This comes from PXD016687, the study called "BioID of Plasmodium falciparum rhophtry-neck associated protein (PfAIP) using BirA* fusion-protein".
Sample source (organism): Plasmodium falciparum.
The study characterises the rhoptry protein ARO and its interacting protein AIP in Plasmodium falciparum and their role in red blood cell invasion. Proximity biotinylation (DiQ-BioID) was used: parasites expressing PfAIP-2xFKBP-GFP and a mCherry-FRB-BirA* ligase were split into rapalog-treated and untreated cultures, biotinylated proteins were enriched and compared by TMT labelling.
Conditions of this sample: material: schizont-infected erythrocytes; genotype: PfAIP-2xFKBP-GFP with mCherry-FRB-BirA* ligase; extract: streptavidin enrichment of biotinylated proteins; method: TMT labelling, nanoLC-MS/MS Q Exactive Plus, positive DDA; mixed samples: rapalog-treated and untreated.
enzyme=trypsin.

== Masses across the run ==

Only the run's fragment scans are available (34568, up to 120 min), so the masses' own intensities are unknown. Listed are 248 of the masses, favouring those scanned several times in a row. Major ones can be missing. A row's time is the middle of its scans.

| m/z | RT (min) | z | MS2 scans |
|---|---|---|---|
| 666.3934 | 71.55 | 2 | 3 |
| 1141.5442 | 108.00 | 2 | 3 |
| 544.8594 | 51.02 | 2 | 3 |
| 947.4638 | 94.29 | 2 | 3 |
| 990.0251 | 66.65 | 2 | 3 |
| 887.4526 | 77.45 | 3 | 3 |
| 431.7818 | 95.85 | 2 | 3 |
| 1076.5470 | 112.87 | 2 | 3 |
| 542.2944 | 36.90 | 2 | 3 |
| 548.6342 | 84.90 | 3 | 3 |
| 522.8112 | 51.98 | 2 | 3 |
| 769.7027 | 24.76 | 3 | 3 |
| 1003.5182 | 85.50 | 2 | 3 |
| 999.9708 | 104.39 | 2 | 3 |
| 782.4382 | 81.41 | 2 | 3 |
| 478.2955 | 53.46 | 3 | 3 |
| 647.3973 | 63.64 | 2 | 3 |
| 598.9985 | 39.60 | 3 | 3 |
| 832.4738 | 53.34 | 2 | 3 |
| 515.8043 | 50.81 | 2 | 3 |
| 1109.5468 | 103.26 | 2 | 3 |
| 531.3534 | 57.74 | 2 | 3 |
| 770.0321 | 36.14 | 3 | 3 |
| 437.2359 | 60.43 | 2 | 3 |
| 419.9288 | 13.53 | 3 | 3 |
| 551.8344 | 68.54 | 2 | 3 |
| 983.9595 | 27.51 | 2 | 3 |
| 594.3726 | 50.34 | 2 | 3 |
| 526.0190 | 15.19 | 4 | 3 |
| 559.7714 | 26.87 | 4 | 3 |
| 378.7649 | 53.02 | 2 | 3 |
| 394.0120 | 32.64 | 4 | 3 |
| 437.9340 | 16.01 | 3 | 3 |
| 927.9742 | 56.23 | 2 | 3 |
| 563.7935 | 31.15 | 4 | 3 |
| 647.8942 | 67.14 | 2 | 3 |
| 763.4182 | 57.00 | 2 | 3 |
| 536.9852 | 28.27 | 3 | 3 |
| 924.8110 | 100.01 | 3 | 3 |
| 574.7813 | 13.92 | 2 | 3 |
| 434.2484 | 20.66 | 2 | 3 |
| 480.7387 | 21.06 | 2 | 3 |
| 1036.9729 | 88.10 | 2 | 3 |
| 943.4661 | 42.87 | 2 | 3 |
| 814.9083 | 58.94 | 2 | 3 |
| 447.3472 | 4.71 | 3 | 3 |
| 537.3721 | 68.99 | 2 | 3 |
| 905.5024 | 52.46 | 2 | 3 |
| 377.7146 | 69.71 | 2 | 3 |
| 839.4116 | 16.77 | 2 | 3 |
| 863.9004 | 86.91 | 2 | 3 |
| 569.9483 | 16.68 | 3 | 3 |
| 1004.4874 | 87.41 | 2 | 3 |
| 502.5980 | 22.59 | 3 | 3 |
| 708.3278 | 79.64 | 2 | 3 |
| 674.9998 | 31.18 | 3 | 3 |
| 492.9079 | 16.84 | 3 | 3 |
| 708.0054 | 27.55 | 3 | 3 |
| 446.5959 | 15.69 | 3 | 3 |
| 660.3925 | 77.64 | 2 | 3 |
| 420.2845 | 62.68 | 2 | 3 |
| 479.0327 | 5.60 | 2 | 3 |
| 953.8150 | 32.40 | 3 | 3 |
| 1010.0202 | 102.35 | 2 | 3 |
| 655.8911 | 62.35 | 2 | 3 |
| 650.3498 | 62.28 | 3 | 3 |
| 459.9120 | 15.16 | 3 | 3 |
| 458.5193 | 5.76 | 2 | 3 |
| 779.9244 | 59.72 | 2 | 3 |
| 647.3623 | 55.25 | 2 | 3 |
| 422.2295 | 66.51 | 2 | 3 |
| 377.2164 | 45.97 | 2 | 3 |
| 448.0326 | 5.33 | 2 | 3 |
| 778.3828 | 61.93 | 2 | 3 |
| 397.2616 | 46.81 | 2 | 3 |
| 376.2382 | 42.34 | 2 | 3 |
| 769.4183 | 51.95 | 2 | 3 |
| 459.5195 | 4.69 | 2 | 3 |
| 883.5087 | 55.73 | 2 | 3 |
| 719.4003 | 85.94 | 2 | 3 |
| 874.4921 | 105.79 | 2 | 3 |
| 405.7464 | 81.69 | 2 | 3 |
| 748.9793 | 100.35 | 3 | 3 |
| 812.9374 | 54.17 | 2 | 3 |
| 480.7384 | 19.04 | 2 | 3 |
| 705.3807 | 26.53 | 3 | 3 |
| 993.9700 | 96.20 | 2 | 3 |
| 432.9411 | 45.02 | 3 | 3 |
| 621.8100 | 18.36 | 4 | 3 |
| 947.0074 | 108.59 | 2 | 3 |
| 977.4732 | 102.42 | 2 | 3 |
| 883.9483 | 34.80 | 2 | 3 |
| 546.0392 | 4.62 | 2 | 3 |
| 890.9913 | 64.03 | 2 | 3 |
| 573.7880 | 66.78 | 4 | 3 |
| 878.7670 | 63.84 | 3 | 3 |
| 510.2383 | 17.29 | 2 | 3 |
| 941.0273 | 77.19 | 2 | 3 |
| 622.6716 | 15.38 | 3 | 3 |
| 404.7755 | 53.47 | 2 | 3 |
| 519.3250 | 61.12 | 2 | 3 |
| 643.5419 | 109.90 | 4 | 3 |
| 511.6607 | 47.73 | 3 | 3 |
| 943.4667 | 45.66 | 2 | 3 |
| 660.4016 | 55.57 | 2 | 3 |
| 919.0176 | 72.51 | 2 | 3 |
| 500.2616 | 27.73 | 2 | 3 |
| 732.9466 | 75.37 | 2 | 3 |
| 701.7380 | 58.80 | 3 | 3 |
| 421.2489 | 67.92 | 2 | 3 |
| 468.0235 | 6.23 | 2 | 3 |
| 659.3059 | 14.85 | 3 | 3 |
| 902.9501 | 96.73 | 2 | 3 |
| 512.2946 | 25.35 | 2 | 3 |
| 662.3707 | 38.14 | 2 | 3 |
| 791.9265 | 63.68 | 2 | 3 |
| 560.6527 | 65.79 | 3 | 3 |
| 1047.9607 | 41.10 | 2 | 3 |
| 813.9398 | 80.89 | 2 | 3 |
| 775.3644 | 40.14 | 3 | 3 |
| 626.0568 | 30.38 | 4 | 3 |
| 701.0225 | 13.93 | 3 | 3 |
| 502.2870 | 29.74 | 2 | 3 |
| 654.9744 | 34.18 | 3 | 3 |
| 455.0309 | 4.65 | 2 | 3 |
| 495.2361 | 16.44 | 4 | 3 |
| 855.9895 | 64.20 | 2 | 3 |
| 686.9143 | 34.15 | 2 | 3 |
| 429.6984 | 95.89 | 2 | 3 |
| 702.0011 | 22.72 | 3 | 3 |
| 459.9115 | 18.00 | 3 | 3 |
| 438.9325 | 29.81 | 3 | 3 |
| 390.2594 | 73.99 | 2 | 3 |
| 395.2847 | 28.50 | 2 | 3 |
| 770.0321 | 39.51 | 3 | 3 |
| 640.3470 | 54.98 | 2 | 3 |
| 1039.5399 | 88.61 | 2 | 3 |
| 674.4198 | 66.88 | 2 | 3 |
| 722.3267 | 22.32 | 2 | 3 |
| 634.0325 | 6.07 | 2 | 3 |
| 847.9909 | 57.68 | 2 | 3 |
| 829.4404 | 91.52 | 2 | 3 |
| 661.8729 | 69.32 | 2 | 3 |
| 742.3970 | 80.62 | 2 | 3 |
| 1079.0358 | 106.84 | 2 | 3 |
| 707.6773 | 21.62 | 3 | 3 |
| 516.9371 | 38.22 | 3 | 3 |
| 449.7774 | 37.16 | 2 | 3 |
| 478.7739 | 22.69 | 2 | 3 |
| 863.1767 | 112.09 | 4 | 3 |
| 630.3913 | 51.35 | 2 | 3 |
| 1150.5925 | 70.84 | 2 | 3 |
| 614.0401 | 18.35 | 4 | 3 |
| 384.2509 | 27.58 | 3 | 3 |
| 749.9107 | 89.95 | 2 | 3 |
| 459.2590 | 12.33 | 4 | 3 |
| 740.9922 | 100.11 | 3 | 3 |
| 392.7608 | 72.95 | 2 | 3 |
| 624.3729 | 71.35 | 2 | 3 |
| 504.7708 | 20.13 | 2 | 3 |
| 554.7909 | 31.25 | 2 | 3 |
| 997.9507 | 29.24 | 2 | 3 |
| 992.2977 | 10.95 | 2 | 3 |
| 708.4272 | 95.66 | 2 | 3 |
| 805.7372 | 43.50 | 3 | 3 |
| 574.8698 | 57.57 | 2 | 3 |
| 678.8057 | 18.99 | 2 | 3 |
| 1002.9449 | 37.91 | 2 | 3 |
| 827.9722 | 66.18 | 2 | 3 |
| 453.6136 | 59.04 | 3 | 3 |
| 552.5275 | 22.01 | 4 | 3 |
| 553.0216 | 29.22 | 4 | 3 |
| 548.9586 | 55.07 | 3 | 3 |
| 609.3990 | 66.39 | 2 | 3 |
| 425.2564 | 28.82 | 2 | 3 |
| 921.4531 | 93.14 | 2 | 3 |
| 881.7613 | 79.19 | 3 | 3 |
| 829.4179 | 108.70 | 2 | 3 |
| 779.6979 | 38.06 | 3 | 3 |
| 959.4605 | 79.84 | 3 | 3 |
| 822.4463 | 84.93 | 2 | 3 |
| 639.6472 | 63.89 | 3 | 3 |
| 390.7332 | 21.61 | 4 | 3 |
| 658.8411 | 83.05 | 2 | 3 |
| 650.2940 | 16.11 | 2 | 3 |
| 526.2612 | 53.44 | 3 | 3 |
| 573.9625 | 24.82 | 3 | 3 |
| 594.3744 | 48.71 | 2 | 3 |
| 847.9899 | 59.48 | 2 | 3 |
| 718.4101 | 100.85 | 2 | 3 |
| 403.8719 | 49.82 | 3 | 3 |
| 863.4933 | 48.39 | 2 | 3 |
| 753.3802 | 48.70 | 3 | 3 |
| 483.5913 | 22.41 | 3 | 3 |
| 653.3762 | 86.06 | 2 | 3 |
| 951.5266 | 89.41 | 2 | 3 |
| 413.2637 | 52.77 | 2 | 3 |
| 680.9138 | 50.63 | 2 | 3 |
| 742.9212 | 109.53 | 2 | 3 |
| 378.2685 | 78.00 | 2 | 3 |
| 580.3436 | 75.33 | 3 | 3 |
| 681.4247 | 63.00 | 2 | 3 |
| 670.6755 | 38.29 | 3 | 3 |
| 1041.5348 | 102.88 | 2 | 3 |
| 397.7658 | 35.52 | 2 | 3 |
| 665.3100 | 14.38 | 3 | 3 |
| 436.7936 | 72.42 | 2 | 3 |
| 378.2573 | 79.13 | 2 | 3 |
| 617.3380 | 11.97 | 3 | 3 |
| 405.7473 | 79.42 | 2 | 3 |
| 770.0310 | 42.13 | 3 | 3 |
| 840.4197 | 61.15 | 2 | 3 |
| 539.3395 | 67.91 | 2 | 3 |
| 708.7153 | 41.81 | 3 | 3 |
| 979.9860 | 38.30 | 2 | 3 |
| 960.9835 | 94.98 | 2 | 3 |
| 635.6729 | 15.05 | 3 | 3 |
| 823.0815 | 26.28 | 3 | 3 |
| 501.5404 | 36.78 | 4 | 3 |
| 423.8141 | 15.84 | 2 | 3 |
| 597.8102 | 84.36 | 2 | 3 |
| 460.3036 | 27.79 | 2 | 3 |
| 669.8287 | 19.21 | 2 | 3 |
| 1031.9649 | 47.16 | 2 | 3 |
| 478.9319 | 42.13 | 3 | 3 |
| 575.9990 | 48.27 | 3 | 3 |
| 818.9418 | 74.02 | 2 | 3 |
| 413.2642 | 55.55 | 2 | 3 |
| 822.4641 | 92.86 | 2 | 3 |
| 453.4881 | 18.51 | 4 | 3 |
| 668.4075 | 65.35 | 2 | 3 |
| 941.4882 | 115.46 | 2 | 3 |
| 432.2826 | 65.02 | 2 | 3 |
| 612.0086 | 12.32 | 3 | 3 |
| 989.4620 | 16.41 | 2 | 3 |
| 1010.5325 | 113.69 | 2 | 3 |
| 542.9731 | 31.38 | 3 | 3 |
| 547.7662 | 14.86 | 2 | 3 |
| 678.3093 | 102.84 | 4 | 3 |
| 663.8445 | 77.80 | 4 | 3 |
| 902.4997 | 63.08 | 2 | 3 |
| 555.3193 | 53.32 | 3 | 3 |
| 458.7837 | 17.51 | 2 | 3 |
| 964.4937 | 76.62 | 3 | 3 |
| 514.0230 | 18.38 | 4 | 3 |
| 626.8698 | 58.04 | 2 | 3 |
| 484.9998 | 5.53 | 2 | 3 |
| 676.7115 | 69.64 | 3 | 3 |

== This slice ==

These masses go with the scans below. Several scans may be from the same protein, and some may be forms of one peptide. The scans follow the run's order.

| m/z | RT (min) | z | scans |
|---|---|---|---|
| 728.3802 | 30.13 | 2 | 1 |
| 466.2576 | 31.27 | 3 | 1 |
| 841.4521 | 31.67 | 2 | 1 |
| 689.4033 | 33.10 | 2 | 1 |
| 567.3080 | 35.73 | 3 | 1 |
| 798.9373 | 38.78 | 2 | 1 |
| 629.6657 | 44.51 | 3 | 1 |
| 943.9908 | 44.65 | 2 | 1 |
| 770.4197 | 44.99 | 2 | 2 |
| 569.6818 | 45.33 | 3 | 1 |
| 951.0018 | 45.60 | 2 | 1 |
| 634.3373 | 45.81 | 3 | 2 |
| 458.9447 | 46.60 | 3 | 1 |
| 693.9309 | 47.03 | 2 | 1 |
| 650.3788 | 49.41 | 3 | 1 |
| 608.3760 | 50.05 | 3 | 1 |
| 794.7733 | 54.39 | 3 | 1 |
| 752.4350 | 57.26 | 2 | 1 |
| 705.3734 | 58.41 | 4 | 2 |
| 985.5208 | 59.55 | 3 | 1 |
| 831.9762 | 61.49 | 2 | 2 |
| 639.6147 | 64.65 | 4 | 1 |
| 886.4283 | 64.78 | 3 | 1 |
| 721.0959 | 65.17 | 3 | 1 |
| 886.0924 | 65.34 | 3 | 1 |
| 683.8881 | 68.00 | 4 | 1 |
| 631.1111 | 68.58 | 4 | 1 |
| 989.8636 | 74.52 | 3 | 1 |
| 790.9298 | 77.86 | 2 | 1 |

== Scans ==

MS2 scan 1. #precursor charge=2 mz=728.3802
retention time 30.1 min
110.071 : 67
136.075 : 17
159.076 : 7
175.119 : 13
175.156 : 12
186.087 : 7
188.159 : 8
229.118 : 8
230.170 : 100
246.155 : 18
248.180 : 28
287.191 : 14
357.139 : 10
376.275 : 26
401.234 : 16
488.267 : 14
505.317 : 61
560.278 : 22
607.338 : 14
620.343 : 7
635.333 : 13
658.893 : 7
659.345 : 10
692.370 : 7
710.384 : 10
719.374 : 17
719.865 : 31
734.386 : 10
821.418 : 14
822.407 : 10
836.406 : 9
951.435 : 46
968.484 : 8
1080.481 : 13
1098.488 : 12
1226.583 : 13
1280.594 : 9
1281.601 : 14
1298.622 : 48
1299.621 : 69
Candidates, best first: {"(+229.16)-GNSFSNDEK(+229.16)": "99%"}
Matched peaks: whole tag 230.170; b1 287.191; y1 376.275; b2 401.234; b3 488.267; y2 505.317; a4 607.338; y3 620.343; b4 635.333; precursor-H2O 2+ 719.374; precursor-NH3 2+ 719.865; y4 734.386; y5 821.418; b6 836.406; b7 951.435; y6 968.484; b8 1080.481

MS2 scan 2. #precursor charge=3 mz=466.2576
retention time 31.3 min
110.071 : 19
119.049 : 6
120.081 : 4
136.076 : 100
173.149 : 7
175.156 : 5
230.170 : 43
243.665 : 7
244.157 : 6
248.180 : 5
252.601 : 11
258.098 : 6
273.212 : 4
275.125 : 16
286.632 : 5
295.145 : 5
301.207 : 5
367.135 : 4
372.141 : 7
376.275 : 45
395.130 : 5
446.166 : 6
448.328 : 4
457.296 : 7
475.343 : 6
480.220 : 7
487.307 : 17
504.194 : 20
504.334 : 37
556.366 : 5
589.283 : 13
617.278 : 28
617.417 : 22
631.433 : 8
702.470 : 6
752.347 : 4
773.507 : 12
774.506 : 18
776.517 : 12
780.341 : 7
Candidates, best first: {"HHDNLYLQK(+229.16)": "99%"}
Matched peaks: imm. H 110.071; imm. Y 136.076; whole tag 230.170; y2-NH3 2+ 244.157; b4 2+ 252.601; b2 275.125; int(HDN) 367.135; b3-H2O 372.141; y1 376.275; int(HDNL) 480.220; y2-NH3 487.307; b4 504.194; y2 504.334; a5 589.283; b5 617.278; y3 617.417; a6 752.347; b6 780.341

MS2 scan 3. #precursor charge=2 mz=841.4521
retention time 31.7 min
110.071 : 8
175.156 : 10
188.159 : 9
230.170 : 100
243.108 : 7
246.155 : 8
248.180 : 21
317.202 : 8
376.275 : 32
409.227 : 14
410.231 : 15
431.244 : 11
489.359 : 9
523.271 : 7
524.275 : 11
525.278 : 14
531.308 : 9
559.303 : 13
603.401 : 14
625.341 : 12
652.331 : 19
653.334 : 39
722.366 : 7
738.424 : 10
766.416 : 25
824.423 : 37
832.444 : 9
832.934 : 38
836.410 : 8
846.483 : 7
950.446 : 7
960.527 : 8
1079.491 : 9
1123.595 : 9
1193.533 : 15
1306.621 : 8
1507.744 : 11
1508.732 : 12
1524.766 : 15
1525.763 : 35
Candidates, best first: {"(+229.16)-SNQYNNENIK(+229.16)": "99%"}
Matched peaks: whole tag 230.170; b1 317.202; y1 376.275; b2 431.244; y2 489.359; a3 531.308; b3 559.303; y3 603.401; b4 722.366; precursor-H2O 2+ 832.444; precursor-NH3 2+ 832.934; b5 836.410; y5 846.483; b6 950.446; y6 960.527; b7 1079.491; y7 1123.595; b8 1193.533; b9 1306.621

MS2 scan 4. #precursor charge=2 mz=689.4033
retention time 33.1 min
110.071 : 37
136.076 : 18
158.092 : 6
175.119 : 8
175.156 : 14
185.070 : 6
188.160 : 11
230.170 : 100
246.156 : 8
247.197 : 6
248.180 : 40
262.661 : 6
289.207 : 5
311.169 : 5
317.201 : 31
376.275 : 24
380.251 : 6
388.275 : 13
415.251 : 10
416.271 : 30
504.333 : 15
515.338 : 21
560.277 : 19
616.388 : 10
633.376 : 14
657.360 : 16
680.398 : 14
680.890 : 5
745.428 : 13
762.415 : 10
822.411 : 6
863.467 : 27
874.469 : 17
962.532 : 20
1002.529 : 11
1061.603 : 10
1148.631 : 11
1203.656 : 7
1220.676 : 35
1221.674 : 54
Candidates, best first: {"(+229.16)-SVVTEEQK(+229.16)": "99%"}
Matched peaks: whole tag 230.170; a1 289.207; b1 317.201; y1 376.275; a2 388.275; b2 416.271; y2 504.333; b3 515.338; b4 616.388; y3 633.376; precursor-H2O 2+ 680.398; precursor-NH3 2+ 680.890; b5 745.428; y4 762.415; y5 863.467; b6 874.469; y6 962.532; b7 1002.529; y7 1061.603

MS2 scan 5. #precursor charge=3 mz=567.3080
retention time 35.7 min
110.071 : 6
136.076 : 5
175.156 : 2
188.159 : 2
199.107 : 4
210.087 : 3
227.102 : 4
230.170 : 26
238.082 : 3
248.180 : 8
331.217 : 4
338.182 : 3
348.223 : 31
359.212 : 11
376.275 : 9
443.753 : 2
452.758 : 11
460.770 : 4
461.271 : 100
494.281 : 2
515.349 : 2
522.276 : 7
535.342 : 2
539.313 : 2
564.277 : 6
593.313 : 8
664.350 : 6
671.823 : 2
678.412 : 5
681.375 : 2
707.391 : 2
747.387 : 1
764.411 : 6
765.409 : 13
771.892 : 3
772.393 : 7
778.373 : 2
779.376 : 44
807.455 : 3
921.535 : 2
Candidates, best first: {"(+229.16)-EYAADPEYRK(+229.16)": "99%"}
Matched peaks: imm. Y 136.076; int(PE-CO) 199.107; int(PE) 227.102; whole tag 230.170; a1 331.217; y3 2+ 348.223; b1 359.212; y1 376.275; y5-NH3 2+ 452.758; y5 2+ 461.271; a2 494.281; y2-NH3 515.349; b2 522.276; b3 593.313; b4 664.350; y3-NH3 678.412; b5 779.376; y4-NH3 807.455; y5 921.535

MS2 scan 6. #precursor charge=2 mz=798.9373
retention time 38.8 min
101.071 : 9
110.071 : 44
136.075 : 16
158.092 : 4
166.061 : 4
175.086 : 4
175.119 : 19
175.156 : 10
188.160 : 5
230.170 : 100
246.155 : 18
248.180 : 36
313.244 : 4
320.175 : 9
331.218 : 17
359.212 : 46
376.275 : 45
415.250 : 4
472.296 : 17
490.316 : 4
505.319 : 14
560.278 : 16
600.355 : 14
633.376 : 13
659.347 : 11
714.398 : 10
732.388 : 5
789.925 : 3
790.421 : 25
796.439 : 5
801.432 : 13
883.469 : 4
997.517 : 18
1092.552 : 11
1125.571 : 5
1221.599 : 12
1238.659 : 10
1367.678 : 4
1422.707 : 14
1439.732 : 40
Candidates, best first: {"(+229.16)-ELQNSYQEK(+229.16)": "99%"}
Matched peaks: imm. Q 101.071; imm. Y 136.075; whole tag 230.170; a1 331.218; b1 359.212; y1 376.275; b2 472.296; y2 505.319; b3 600.355; y3 633.376; b4 714.398; precursor-H2O 2+ 789.925; precursor-NH3 2+ 790.421; y4 796.439; b5 801.432; y5 883.469; y6 997.517; b7 1092.552; y7 1125.571; b8 1221.599; y8 1238.659

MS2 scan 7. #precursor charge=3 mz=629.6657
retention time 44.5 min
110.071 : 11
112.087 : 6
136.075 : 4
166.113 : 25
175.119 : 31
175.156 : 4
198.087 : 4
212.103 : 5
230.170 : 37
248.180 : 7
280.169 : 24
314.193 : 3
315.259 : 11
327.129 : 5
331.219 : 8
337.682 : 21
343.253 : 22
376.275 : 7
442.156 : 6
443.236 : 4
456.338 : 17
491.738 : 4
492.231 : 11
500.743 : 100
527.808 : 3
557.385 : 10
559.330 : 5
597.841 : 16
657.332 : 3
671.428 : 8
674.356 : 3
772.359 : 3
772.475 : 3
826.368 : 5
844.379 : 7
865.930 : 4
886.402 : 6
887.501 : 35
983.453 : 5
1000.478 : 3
Candidates, best first: {"(+229.16)-ILTNTDPNDDVERR": "99%"}
Matched peaks: imm. R-NH3 112.087; y2 2+ 166.113; y1 175.119; int(PN) 212.103; whole tag 230.170; y4 2+ 280.169; y2-NH3 314.193; a1 315.259; int(DPN) 327.129; y2 331.219; y5 2+ 337.682; b1 343.253; int(DPND) 442.156; y3-NH3 443.236; b2 456.338; y8-H2O 2+ 491.738; y8-NH3 2+ 492.231; y8 2+ 500.743; b3 557.385; y4 559.330; y5-NH3 657.332; b4 671.428; y5 674.356; y6-NH3 772.359; b5 772.475; y7-NH3 886.402; b6 887.501; y8-NH3 983.453; y8 1000.478

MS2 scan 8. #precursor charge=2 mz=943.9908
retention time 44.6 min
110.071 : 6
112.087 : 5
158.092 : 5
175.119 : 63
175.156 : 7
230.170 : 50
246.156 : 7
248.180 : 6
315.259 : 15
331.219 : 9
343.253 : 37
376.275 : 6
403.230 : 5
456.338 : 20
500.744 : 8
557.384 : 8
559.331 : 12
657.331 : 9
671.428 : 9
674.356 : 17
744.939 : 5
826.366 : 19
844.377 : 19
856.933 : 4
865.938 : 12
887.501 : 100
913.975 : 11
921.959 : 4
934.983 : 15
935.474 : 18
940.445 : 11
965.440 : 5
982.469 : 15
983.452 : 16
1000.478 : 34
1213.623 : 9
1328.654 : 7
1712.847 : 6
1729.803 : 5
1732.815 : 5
The same neutral mass as scan 7, at another charge and at about the same time. The peaks in common include that scan's b4, b6, y1, y2, y4, y5, y8 and y8 2+.
Candidates, best first: {"(+229.16)-ILTNTDPNDDVERR": "99%"}
Matched peaks: imm. R-NH3 112.087; y1-NH3 158.092; y1 175.119; whole tag 230.170; a1 315.259; y2 331.219; b1 343.253; b2 456.338; y8 2+ 500.744; b3 557.384; y4 559.331; y5-NH3 657.331; b4 671.428; y5 674.356; b13 2+ 856.933; b6 887.501; precursor-H2O 2+ 934.983; precursor-NH3 2+ 935.474; y8-H2O 982.469; y8-NH3 983.452; y8 1000.478; b9 1213.623; b10 1328.654; b13 1712.847

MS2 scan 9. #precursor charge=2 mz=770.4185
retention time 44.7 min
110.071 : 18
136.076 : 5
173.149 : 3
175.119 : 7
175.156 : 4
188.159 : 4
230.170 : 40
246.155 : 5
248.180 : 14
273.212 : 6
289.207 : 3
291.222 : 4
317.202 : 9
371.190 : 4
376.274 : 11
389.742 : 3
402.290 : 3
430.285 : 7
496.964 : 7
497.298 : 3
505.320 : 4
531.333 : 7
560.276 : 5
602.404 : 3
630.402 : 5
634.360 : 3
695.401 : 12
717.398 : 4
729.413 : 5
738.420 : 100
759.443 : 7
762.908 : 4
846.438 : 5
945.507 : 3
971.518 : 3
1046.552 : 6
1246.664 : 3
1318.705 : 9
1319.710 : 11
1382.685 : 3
Candidates, best first: {"(+229.16)-SITVEM(+15.99)EEK(+229.16)": "99%"}
Matched peaks: whole tag 230.170; a1 289.207; b1 317.202; y1 376.274; a2 402.290; b2 430.285; y2 505.320; b3 531.333; a4 602.404; b4 630.402; y3 634.360; y4-CH4SO 717.398; precursor-CH4SO 2+ 738.420; b5 759.443; y5-CH4SO 846.438; y6-CH4SO 945.507; b7-CH4SO 971.518; y7-CH4SO 1046.552

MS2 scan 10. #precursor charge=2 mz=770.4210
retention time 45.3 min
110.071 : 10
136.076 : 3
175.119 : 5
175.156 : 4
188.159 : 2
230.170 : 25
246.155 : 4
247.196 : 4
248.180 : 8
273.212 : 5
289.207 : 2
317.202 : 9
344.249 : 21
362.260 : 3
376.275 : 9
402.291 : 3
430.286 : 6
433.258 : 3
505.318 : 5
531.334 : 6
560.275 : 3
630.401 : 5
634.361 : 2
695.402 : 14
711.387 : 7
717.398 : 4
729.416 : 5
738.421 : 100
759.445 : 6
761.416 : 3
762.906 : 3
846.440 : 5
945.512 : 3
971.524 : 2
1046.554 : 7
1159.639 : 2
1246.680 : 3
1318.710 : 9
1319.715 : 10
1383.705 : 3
Same precursor as scan 9. Shared peaks include that scan's b1, b2, b3, b4, b5, y1, y2 and y3.
Candidates, best first: {"(+229.16)-SITVEM(+15.99)EEK(+229.16)": "99%"}
Matched peaks: whole tag 230.170; a1 289.207; b1 317.202; y1 376.275; a2 402.291; b2 430.286; y2 505.318; b3 531.334; b4 630.401; y3 634.361; y4-CH4SO 717.398; precursor-CH4SO 2+ 738.421; b5 759.445; precursor-H2O 2+ 761.416; y5-CH4SO 846.440; y6-CH4SO 945.512; b7-CH4SO 971.524; y7-CH4SO 1046.554; y8-CH4SO 1159.639

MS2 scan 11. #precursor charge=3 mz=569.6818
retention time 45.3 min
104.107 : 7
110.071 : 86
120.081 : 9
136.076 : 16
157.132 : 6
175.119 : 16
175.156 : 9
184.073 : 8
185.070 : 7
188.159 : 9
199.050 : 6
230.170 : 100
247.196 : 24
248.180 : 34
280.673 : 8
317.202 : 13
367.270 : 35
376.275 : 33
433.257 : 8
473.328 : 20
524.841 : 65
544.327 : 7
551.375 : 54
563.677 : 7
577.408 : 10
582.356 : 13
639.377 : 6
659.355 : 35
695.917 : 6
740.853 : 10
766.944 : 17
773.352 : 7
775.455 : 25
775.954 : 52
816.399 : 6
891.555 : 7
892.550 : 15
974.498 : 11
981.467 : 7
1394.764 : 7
Candidates, best first: {"(+229.16)-SLNN(+0.98)SLDK(+229.16)K(+229.16)": "99%"}
Matched peaks: whole tag 230.170; b1 317.202; y2 2+ 367.270; y1 376.275; y5 2+ 524.841; b3 544.327; precursor-H2O 3+ 563.677; y6 2+ 582.356; y7 2+ 639.377; b4 659.355; y8 2+ 695.917; b7 974.498

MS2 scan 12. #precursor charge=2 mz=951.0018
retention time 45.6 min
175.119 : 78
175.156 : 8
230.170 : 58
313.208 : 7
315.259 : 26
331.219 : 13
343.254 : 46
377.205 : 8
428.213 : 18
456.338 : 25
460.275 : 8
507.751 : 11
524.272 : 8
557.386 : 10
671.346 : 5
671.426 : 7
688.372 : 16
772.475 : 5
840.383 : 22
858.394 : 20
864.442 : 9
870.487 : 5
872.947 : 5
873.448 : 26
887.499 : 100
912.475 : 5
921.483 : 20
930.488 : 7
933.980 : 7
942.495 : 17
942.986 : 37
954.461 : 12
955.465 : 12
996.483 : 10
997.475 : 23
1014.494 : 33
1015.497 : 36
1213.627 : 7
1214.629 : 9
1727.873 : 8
Candidates, best first: {"(+229.16)-ILTNTDPNDEVERR": "99%"}
Matched peaks: y1 175.119; whole tag 230.170; y2-H2O 313.208; a1 315.259; y2 331.219; b1 343.254; b2 456.338; y8 2+ 507.751; b3 557.386; y5-NH3 671.346; b4 671.426; y5 688.372; b5 772.475; b6 887.499; y8-H2O 996.483; y8-NH3 997.475; y8 1014.494; y8 M+1 1015.497; b9 1213.627; b9 M+1 1214.629

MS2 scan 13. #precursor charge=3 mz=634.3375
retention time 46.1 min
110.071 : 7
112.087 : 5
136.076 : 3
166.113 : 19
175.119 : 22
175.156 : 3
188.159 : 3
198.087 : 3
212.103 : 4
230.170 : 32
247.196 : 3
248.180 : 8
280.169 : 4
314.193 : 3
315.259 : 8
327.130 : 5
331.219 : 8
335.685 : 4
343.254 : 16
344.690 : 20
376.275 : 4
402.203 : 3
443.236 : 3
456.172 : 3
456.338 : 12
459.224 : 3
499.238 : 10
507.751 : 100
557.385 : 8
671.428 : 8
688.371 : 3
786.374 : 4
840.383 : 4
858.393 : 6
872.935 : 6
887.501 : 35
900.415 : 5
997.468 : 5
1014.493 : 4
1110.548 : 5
Same neutral mass as scan 12, in a different charge state and at about the same time. Shared peaks include that scan's b3, b4, b6, y1, y2, y5, y8 and y8 2+.
Candidates, best first: {"(+229.16)-ILTNTDPNDEVERR": "99%"}
Matched peaks: imm. R-NH3 112.087; y2 2+ 166.113; y1 175.119; int(PN) 212.103; whole tag 230.170; y4 2+ 280.169; y2-NH3 314.193; a1 315.259; int(DPN) 327.130; y2 331.219; y5-H2O 2+ 335.685; b1 343.254; y5 2+ 344.690; y6 2+ 402.203; y3-NH3 443.236; int(PNDE) 456.172; b2 456.338; y7 2+ 459.224; y8-NH3 2+ 499.238; y8 2+ 507.751; b3 557.385; b4 671.428; y5 688.371; y6-NH3 786.374; b6 887.501; y7-NH3 900.415; y8-NH3 997.468; y8 1014.493

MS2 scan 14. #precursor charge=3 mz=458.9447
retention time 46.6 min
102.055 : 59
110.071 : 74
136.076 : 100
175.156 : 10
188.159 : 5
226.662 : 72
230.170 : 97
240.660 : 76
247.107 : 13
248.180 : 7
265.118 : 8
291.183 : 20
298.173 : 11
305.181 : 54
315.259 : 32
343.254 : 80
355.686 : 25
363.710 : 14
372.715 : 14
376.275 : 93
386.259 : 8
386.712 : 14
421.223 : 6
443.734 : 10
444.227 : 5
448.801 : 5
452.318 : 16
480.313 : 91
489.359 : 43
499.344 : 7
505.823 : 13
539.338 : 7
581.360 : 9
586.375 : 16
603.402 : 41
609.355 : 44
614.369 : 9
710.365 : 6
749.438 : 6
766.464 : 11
Candidates, best first: {"(+229.16)-IHEYNLK(+229.16)": "99%"}
Matched peaks: imm. E 102.055; imm. H 110.071; imm. Y 136.076; whole tag 230.170; b2 2+ 240.660; b3 2+ 305.181; a1 315.259; b1 343.254; y1 376.275; b4 2+ 386.712; b5 2+ 443.734; a2 452.318; b2 480.313; y2 489.359; a3 581.360; y3-NH3 586.375; y3 603.402; b3 609.355; y4-NH3 749.438; y4 766.464

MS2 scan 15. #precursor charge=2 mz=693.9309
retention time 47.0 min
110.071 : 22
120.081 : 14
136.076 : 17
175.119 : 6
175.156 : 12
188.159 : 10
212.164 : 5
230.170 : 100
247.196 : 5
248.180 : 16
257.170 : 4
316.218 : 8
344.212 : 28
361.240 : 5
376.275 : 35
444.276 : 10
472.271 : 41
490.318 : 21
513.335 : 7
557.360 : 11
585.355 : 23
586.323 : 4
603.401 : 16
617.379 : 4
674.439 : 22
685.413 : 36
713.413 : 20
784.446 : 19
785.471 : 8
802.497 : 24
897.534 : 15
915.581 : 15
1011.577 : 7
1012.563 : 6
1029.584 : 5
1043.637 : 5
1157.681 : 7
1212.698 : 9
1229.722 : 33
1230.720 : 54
Candidates, best first: {"(+229.16)-NQIQALNK(+229.16)": "99%"}
Matched peaks: whole tag 230.170; a1 316.218; b1 344.212; y1 376.275; a2 444.276; b2 472.271; y2 490.318; a3 557.360; b3 585.355; y3 603.401; y4 674.439; precursor-NH3 2+ 685.413; b4 713.413; b5 784.446; y5-NH3 785.471; y5 802.497; b6 897.534; y6 915.581; b7 1011.577; y7 1043.637

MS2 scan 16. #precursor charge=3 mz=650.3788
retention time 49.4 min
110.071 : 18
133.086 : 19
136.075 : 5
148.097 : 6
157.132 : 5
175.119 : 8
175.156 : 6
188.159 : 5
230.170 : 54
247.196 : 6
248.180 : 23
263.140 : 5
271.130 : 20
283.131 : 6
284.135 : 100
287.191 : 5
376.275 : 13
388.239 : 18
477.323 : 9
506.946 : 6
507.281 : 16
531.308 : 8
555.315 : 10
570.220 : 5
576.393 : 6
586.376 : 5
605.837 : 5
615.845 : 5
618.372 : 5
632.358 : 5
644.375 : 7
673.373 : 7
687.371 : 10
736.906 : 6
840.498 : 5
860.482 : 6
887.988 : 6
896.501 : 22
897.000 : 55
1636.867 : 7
Candidates, best first: {"(+229.16)-YTK(+229.16)EETYVTK(+229.16)": "85%"}
Matched peaks: imm. Y 136.075; whole tag 230.170; y1 376.275; y2 477.323; b5 2+ 555.315; y3 576.393; b6 2+ 605.837; precursor-H2O 3+ 644.375; b7 2+ 687.371; b8 2+ 736.906; y5 840.498

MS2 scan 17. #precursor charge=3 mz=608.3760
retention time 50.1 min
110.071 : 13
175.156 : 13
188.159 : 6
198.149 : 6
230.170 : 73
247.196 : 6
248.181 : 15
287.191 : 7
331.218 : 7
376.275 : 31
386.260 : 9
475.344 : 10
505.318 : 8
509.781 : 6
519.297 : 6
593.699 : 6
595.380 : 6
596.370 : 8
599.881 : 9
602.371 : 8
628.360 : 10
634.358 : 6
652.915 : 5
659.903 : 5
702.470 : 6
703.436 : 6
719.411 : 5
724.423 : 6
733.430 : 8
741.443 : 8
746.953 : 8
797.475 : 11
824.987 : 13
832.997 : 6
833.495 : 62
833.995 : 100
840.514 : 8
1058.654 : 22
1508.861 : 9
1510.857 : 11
Candidates, best first: {"(+229.16)-TSTISIK(+229.16)EEK(+229.16)": "99%"}
Matched peaks: whole tag 230.170; b1 331.218; y1 376.275; y2 505.318; b3 519.297; b7 2+ 595.380; y6 2+ 596.370; precursor-H2O 3+ 602.371; y3 634.358; y7 2+ 652.915; b8 2+ 659.903; y8 2+ 703.436; b5 719.411; b9 2+ 724.423; y9 2+ 746.953

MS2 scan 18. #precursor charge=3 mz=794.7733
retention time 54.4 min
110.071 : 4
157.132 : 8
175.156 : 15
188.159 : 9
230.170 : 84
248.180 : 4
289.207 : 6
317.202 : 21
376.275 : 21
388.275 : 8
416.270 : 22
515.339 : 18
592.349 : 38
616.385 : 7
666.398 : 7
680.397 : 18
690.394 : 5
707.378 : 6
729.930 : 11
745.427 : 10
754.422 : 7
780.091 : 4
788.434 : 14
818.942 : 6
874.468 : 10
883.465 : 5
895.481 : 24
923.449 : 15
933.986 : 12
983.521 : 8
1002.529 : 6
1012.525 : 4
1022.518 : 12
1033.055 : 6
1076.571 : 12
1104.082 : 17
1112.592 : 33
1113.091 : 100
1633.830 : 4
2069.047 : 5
Candidates, best first: {"(+229.16)-SVVTEEQK(+229.16)VESDSEK(+229.16) with an M+1 precursor": "99%"}
Matched peaks: whole tag 230.170; a1 289.207; b1 317.202; y1 376.275; a2 388.275; b2 416.270; b3 515.339; y3 592.349; b4 616.385; b8 2+ 680.397; y8 2+ 690.394; y4 707.378; b9 2+ 729.930; b5 745.427; y9 2+ 754.422; precursor-H2O 3+ 788.434; y10 2+ 818.942; b6 874.468; y11 2+ 883.465; b12 2+ 895.481; y6 923.449; y12 2+ 933.986; y13 2+ 983.521; b7 1002.529; y7 1022.518; y14 2+ 1033.055

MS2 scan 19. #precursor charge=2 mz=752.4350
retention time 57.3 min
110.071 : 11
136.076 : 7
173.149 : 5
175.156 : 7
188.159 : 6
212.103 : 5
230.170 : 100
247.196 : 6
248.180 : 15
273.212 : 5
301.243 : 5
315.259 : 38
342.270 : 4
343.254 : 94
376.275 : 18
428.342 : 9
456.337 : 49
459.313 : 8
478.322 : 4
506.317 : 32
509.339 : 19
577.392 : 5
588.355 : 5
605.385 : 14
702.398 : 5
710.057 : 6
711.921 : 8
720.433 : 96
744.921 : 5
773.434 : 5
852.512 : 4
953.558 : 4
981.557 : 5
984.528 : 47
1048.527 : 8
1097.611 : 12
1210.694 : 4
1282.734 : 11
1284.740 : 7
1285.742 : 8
Candidates, best first: {"(+229.16)-LLPNANEM(+15.99)K(+229.16)": "99%"}
Matched peaks: whole tag 230.170; a1 315.259; b1 343.254; y1 376.275; a2 428.342; b2 456.337; y2-CH4SO 459.313; y3-CH4SO 588.355; y4-CH4SO 702.398; precursor-CH4SO 2+ 720.433; y5-CH4SO 773.434; b6 852.512; a7 953.558; b7 981.557; y7-CH4SO 984.528; y7 1048.527; y8-CH4SO 1097.611

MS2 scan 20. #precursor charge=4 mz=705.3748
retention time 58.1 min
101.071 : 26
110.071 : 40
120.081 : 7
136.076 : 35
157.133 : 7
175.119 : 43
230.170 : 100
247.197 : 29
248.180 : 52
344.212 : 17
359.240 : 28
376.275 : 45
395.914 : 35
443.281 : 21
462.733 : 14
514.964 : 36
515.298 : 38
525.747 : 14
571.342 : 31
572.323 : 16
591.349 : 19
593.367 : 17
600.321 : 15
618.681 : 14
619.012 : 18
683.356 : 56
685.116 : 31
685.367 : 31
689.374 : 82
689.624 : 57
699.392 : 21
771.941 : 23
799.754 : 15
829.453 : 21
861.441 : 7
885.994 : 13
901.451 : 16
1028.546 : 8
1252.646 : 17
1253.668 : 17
Candidates, best first: {"(+229.16)-NVQQSN(+0.98)M(+15.99)LDLEDTK(+229.16)RPDALR": "75%", "(+229.16)-NVQ(+0.98)QSNM(+15.99)LDLEDTK(+229.16)RPDALR": "5%"}
Matched peaks (top candidate): imm. Q 101.071; y1 175.119; whole tag 230.170; b1 344.212; y3 359.240; y8 3+ 395.914; b2 443.281; y11 3+ 514.964; y11 3+ M+1 515.298; b3 571.342; y8 2+ 593.367; precursor-CH4SO 4+ 689.374; precursor-CH4SO 4+ M+1 689.624; b4 699.392; y11 2+ 771.941; y12 2+ 829.453; y13 2+ 885.994; b6 901.451

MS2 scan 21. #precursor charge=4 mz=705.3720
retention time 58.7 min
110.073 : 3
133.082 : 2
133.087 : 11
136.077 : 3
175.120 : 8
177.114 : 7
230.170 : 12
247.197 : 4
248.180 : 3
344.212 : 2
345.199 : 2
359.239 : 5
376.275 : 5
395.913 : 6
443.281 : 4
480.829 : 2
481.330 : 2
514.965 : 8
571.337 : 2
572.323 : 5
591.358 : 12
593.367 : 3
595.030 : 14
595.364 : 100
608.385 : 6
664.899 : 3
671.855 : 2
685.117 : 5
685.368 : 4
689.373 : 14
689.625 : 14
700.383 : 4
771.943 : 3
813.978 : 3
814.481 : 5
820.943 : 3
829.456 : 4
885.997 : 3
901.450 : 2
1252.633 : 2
Candidates, best first: {"(+229.16)-NVQ(+0.98)QSNM(+15.99)LDLEDTK(+229.16)RPDALR": "70%", "(+229.16)-NVQQ(+0.98)SNM(+15.99)LDLEDTK(+229.16)RPDALR": "25%"}
Localization is not certain.
Matched peaks (top candidate): y1 175.120; whole tag 230.170; b1 344.212; y3 359.239; y8 3+ 395.913; b2 443.281; y11 3+ 514.965; b3 572.323; y8 2+ 593.367; precursor-CH4SO 4+ 689.373; precursor-CH4SO 4+ M+1 689.625; b4 700.383; y11 2+ 771.943; y12-NH3 2+ 820.943; y12 2+ 829.456; y13 2+ 885.997; b6 901.450

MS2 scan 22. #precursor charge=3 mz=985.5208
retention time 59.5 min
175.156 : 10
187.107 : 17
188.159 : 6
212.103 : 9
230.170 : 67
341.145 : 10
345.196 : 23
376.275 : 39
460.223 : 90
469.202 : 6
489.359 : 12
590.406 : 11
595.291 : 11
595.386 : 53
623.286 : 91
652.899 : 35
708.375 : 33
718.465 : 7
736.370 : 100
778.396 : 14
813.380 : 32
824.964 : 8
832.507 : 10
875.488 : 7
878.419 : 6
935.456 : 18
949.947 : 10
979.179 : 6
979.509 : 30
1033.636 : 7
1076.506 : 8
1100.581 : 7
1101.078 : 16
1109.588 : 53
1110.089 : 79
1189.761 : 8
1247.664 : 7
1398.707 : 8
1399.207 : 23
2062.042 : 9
Candidates, best first: {"(+229.16)-DDYIPNEQTTQDDK(+229.16)NQTLK(+229.16) with an M+1 precursor": "99%"}
Matched peaks: int(PN) 212.103; whole tag 230.170; int(PNE) 341.145; b1 345.196; y1 376.275; b2 460.223; int(PNEQ) 469.202; y2 489.359; y3 590.406; a3 595.291; y6 2+ 595.386; b3 623.286; y7 2+ 652.899; a4 708.375; y4 718.465; b4 736.370; y10 2+ 824.964; y5 832.507; y11 2+ 875.488; precursor-H2O 3+ 979.179; precursor-NH3 3+ 979.509; b7 1076.506; y15-H2O 2+ 1100.581; y15-NH3 2+ 1101.078; y15 2+ 1109.588; y15 2+ M+1 1110.089; y6 1189.761; y17 2+ 1247.664

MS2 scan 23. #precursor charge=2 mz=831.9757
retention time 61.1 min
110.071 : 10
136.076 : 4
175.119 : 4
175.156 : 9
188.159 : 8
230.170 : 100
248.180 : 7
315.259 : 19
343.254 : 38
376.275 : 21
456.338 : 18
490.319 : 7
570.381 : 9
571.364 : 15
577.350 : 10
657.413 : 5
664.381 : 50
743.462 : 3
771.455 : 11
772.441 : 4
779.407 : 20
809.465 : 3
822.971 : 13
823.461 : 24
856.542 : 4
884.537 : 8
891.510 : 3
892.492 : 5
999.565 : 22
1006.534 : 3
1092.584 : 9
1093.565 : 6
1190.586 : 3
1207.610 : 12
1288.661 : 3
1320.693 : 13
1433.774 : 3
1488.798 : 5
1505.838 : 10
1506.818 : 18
Candidates, best first: {"(+229.16)-ILNSNLN(+0.98)SSNK(+229.16)": "99%"}
Matched peaks: whole tag 230.170; a1 315.259; b1 343.254; y1 376.275; b2 456.338; y2 490.319; b3 570.381; y3 577.350; b4 657.413; y4 664.381; a5 743.462; b5 771.455; y5 779.407; precursor-H2O 2+ 822.971; precursor-NH3 2+ 823.461; a6 856.542; b6 884.537; y6 892.492; b7 999.565; y7 1006.534; y8 1093.565; y9-NH3 1190.586; y9 1207.610; y10 1320.693

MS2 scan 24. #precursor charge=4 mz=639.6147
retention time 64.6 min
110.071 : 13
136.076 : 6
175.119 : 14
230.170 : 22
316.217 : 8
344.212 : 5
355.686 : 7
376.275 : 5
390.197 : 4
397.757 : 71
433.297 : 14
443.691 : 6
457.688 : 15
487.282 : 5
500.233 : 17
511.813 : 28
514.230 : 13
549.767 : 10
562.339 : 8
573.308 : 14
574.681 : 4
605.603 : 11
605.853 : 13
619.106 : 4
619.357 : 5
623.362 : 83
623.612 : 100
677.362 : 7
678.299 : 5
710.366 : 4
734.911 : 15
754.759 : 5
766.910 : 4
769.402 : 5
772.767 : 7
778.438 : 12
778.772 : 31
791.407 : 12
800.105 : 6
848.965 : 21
Candidates, best first: {"(+229.16)-NM(+15.99)NVELNK(+229.16)DLDYVK(+229.16)R with an M+1 precursor": "35%"}
Matched peaks: imm. Y 136.076; y1 175.119; whole tag 230.170; a1 316.217; b1 344.212; y4 2+ 397.757; y6 2+ 511.813; y10 3+ 574.681; precursor-CH4SO 4+ 623.362; precursor-CH4SO 4+ M+1 623.612; b9 2+ 766.910; b5-CH4SO 769.402

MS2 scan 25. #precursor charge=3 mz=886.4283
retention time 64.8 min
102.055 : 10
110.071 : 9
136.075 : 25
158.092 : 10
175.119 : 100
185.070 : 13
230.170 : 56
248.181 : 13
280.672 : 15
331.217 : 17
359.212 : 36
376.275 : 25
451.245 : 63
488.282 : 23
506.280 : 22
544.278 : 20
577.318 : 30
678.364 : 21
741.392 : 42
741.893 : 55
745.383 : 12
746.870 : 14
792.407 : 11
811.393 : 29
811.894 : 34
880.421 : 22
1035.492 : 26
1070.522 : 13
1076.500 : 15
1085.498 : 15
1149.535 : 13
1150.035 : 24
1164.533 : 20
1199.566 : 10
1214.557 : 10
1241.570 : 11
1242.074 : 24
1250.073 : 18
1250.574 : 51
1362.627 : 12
Candidates, best first: {"(+229.16)-EFATNQDELYEADRQEALQ(+0.98)R with an M+1 precursor": "85%"}
Matched peaks: imm. E 102.055; imm. Y 136.075; y1-NH3 158.092; y1 175.119; whole tag 230.170; a1 331.217; b1 359.212; y7 2+ 451.245; y4 488.282; b2 506.280; y9 2+ 544.278; b3 577.318; b4 678.364; y6 745.383; y12 2+ 746.870; b5 792.407; y13 2+ 811.393; y13 2+ M+1 811.894; precursor-NH3 3+ 880.421; b7 1035.492; y9-NH3 1070.522; y19 2+ 1149.535; y19 2+ M+1 1150.035; b8 1164.533; y10-NH3 1199.566; b19 2+ 1241.570; b19 2+ M+1 1242.074; y11-NH3 1362.627

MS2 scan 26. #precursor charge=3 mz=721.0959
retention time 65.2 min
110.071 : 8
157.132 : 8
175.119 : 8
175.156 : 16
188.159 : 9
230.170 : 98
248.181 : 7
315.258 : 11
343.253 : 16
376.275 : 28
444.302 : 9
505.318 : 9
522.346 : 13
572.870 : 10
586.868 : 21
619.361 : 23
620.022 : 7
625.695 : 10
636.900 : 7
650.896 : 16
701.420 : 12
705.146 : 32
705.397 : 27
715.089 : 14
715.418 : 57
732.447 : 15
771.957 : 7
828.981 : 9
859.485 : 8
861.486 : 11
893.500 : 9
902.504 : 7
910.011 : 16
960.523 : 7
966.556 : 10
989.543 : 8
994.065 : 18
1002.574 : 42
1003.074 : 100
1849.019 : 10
Candidates, best first: {"(+229.16)-LTLK(+229.16)EEQEINEK(+229.16)": "99%"}
Matched peaks: whole tag 230.170; a1 315.258; b1 343.253; y1 376.275; b2 444.302; y2 505.318; b5 2+ 522.346; b6 2+ 586.868; y3 619.361; b7 2+ 650.896; precursor-H2O 3+ 715.089; b8 2+ 715.418; y4 732.447; b9 2+ 771.957; b10 2+ 828.981; y10 2+ 859.485; y5 861.486; b11 2+ 893.500; y11 2+ 910.011; y6 989.543

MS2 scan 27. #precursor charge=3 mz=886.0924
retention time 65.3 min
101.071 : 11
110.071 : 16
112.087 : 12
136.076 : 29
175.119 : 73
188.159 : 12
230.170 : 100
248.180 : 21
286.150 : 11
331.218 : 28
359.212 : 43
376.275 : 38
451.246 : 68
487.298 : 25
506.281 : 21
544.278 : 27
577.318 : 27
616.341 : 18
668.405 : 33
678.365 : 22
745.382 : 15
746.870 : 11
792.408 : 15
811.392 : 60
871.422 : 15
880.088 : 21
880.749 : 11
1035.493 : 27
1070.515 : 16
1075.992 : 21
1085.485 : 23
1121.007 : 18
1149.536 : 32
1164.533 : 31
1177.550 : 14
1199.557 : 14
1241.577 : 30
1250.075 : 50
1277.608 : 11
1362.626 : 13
Candidates, best first: {"(+229.16)-EFATNQDELYEADRQ(+0.98)EALQR": "98%"}
Matched peaks: imm. Q 101.071; imm. R-NH3 112.087; imm. Y 136.076; y1 175.119; whole tag 230.170; y2-NH3 286.150; a1 331.218; b1 359.212; y7 2+ 451.246; y4 487.298; b2 506.281; y9 2+ 544.278; b3 577.318; y5 616.341; b4 678.365; y6 745.382; y12 2+ 746.870; b5 792.408; y13 2+ 811.392; precursor-H2O 3+ 880.088; b7 1035.493; y9-NH3 1070.515; y18 2+ 1075.992; b16 2+ 1085.485; b17 2+ 1121.007; y19 2+ 1149.536; b8 1164.533; b18 2+ 1177.550; y10-NH3 1199.557; b19 2+ 1241.577; b9 1277.608; y11-NH3 1362.626

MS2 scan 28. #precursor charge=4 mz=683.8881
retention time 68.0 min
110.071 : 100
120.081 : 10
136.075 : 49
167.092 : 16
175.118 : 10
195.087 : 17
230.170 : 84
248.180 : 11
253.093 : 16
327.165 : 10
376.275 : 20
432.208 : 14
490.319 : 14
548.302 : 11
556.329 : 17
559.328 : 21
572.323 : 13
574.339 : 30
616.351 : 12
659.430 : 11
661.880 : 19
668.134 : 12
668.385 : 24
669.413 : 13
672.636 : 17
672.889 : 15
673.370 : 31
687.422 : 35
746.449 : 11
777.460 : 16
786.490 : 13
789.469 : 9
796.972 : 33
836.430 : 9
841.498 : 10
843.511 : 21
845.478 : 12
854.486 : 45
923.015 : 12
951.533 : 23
Candidates, best first: {"(+229.16)-ITDNYNNIDINK(+229.16)INHNK(+229.16) with an M+2 precursor": "85%"}
Matched peaks: imm. H 110.071; imm. Y 136.075; whole tag 230.170; y1 376.275; y2 490.319; b3 559.328; b4 673.370; y9 2+ 777.460; b5 836.430

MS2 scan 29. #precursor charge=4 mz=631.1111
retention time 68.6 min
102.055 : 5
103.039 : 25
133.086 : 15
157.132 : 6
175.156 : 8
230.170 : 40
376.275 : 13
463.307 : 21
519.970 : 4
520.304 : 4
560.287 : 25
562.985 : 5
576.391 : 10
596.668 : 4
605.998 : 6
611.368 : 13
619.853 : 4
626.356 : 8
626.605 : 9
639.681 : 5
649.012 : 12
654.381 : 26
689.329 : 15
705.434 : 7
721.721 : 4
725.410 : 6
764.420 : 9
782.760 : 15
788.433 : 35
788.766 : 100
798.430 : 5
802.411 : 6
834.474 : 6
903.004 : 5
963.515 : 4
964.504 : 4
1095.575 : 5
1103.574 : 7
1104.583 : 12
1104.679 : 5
Candidates, best first: {"(+229.16)-TNDEILRK(+229.16)EEEEISK(+229.16) with an M+1 precursor": "99%"}
Matched peaks: imm. E 102.055; whole tag 230.170; y1 376.275; y2 463.307; b9 3+ 519.970; b9 3+ M+1 520.304; b3 560.287; b10 3+ 562.985; y3 576.391; b11 3+ 605.998; y11 3+ 611.368; precursor-H2O 4+ 626.356; precursor-NH3 4+ 626.605; b12 3+ 649.012; y12 3+ 654.381; b4 689.329; y4 705.434; y8 2+ 725.410; b5 802.411; y5 834.474; y6 963.515; b12-NH3 2+ 964.504

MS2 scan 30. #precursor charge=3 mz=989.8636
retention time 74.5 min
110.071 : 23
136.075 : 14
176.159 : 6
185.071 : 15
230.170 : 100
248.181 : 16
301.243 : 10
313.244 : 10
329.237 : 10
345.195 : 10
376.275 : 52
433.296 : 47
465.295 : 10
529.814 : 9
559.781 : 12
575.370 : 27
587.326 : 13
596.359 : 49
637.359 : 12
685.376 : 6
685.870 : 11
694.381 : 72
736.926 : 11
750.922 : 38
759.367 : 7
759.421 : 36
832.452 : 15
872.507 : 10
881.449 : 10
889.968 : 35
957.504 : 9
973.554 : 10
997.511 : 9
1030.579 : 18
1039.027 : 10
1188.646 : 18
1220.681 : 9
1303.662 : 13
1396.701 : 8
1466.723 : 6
Candidates, best first: {"(+229.16)-VNK(+229.16)EENTNLYDGTGTLYYGK(+229.16) with an M+1 precursor": "99%"}
Matched peaks: imm. Y 136.075; whole tag 230.170; a1 301.243; b1 329.237; y1 376.275; y2 433.296; b4 2+ 465.295; b5 2+ 529.814; y3 596.359; b7 2+ 637.359; b8-H2O 2+ 685.376; b8-NH3 2+ 685.870; b8 2+ 694.381; b9 2+ 750.922; y4 759.421; b10 2+ 832.452; y5 872.507; b11-NH3 2+ 881.449; b11 2+ 889.968; y6 973.554; b14 2+ 997.511; y7 1030.579; b15-H2O 2+ 1039.027; y9 1188.646; y10 1303.662; y11 1466.723

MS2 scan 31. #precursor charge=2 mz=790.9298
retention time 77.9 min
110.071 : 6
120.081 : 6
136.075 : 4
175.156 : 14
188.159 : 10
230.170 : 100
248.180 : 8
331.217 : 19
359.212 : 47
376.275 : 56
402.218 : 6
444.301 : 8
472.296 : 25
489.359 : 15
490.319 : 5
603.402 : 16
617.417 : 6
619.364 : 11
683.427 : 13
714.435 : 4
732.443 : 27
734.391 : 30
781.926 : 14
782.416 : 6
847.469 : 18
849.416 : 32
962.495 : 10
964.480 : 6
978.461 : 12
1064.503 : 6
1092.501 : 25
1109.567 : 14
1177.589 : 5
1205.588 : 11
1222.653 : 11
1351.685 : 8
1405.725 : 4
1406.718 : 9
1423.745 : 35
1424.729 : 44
Candidates, best first: {"(+229.16)-ELFDDENIK(+229.16)": "99%"}
Matched peaks: imm. F 120.081; whole tag 230.170; a1 331.217; b1 359.212; y1 376.275; a2 444.301; b2 472.296; y2 489.359; y3 603.402; b3 619.364; y4-H2O 714.435; y4 732.443; b4 734.391; precursor-H2O 2+ 781.926; precursor-NH3 2+ 782.416; y5 847.469; b5 849.416; y6 962.495; b6 978.461; a7 1064.503; b7 1092.501; y7 1109.567; a8 1177.589; b8 1205.588; y8 1222.653

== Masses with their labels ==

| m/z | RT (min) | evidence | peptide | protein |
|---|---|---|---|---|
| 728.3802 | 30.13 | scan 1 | (+229.16)-GNSFSNDEK(+229.16) | Deubiquitinating enzyme MINDY-3/4 conserved domain-containing protein (C6KTE1) |
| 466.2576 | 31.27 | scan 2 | HHDNLYLQK(+229.16) | Eukaryotic translation initiation factor subunit eIF2A, putative (Q8IJL2) |
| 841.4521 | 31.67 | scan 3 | (+229.16)-SNQYNNENIK(+229.16) | Eukaryotic translation initiation factor subunit eIF2A, putative (Q8IJL2) |
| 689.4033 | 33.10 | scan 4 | (+229.16)-SVVTEEQK(+229.16) | GBP130 |
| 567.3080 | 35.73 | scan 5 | (+229.16)-EYAADPEYRK(+229.16) | GBP130 |
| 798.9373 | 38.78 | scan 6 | (+229.16)-ELQNSYQEK(+229.16) | Nuclear segregation protein (C6KT13) |
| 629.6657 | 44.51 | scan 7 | (+229.16)-ILTNTDPNDDVERR | GBP130 |
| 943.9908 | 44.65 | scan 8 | (+229.16)-ILTNTDPNDDVERR | GBP130 |
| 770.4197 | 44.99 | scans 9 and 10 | (+229.16)-SITVEM(+15.99)EEK(+229.16) | Nuclear segregation protein (C6KT13) |
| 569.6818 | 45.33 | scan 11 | (+229.16)-SLNN(+0.98)SLDK(+229.16)K(+229.16) | Eukaryotic translation initiation factor subunit eIF2A, putative (Q8IJL2) |
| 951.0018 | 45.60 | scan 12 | (+229.16)-ILTNTDPNDEVERR | GBP130 |
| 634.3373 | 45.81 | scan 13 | (+229.16)-ILTNTDPNDEVERR | GBP130 |
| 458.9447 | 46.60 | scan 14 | (+229.16)-IHEYNLK(+229.16) | Elongator complex protein 3, putative (Q8I5E0) |
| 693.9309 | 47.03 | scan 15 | (+229.16)-NQIQALNK(+229.16) | Nuclear segregation protein (C6KT13) |
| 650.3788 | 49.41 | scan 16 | (+229.16)-YTK(+229.16)EETYVTK(+229.16) | Elongator complex protein 3, putative (Q8I5E0) |
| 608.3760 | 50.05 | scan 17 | (+229.16)-TSTISIK(+229.16)EEK(+229.16) | Nuclear segregation protein (C6KT13) |
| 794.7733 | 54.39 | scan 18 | (+229.16)-SVVTEEQK(+229.16)VESDSEK(+229.16) with an M+1 precursor | GBP130 |
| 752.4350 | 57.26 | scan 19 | (+229.16)-LLPNANEM(+15.99)K(+229.16) | Exportin-1, putative (O77312) |
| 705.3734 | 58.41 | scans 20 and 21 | (+229.16)-NVQQSN(+0.98)M(+15.99)LDLEDTK(+229.16)RPDALR (uncertain) | Eukaryotic translation initiation factor subunit eIF2A, putative (Q8IJL2) |
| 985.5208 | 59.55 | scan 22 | (+229.16)-DDYIPNEQTTQDDK(+229.16)NQTLK(+229.16) with an M+1 precursor | Eukaryotic translation initiation factor subunit eIF2A, putative (Q8IJL2) |
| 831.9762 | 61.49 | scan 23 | (+229.16)-ILNSNLN(+0.98)SSNK(+229.16) | Eukaryotic translation initiation factor subunit eIF2A, putative (Q8IJL2) |
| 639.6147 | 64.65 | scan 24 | (+229.16)-NM(+15.99)NVELNK(+229.16)DLDYVK(+229.16)R with an M+1 precursor (only a guess) | Eukaryotic translation initiation factor subunit eIF2A, putative (Q8IJL2), if the peptide is right |
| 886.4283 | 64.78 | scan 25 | (+229.16)-EFATNQDELYEADRQEALQ(+0.98)R with an M+1 precursor | Exportin-1, putative (O77312) |
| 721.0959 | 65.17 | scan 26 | (+229.16)-LTLK(+229.16)EEQEINEK(+229.16) | Elongator complex protein 3, putative (Q8I5E0) |
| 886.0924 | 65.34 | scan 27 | (+229.16)-EFATNQDELYEADRQ(+0.98)EALQR | Exportin-1, putative (O77312) |
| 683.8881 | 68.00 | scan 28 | (+229.16)-ITDNYNNIDINK(+229.16)INHNK(+229.16) with an M+2 precursor | Eukaryotic translation initiation factor subunit eIF2A, putative (Q8IJL2) |
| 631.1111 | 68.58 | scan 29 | (+229.16)-TNDEILRK(+229.16)EEEEISK(+229.16) with an M+1 precursor | Deubiquitinating enzyme MINDY-3/4 conserved domain-containing protein (C6KTE1) |
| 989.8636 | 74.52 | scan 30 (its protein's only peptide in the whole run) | (+229.16)-VNK(+229.16)EENTNLYDGTGTLYYGK(+229.16) with an M+1 precursor | SUB2 (rests on one peptide) |
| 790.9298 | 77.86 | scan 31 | (+229.16)-ELFDDENIK(+229.16) | Eukaryotic translation initiation factor subunit eIF2A, putative (Q8IJL2) |

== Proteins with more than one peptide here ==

- Scans 1 and 29: 2 peptides of Deubiquitinating enzyme MINDY-3/4 conserved domain-containing protein (PF3D7_0630600, C6KTE1). These scans cover residues 3-17 and 497-505 of its 935 residues.
- Scans 2, 3, 11, 20, 21, 22, 23, 28 and 31: 8 peptides of Eukaryotic translation initiation factor subunit eIF2A, putative (PF3D7_1019000, Q8IJL2). These scans cover residues 82-90, 831-849, 853-863, 1240-1249, 1641-1649, 1728-1744 and 2301-2329 of its 2405 residues. Scan 24 may belong here too.
- Scans 4, 5, 7, 8, 12, 13 and 18: 5 peptides of Glycophorin-binding protein 130 (GBP130, Q8I6U8). These scans cover residues 125-139, 238-247, 255-268 and 305-318 of its 824 residues.
- Scans 6, 9, 10, 15 and 17: 4 peptides of Nuclear segregation protein (PF3D7_0617200, C6KT13). These scans cover residues 126-135, 139-146, 199-207 and 234-242 of its 446 residues.
- Scans 14, 16 and 26: 3 peptides of Elongator complex protein 3, putative (PF3D7_1227800, Q8I5E0). These scans cover residues 438-449, 938-947 and 971-977 of its 1092 residues.
- Scans 19, 25 and 27: 2 peptides of Exportin-1, putative (PF3D7_0302900, O77312). These scans cover residues 314-322 and 1199-1218 of its 1254 residues.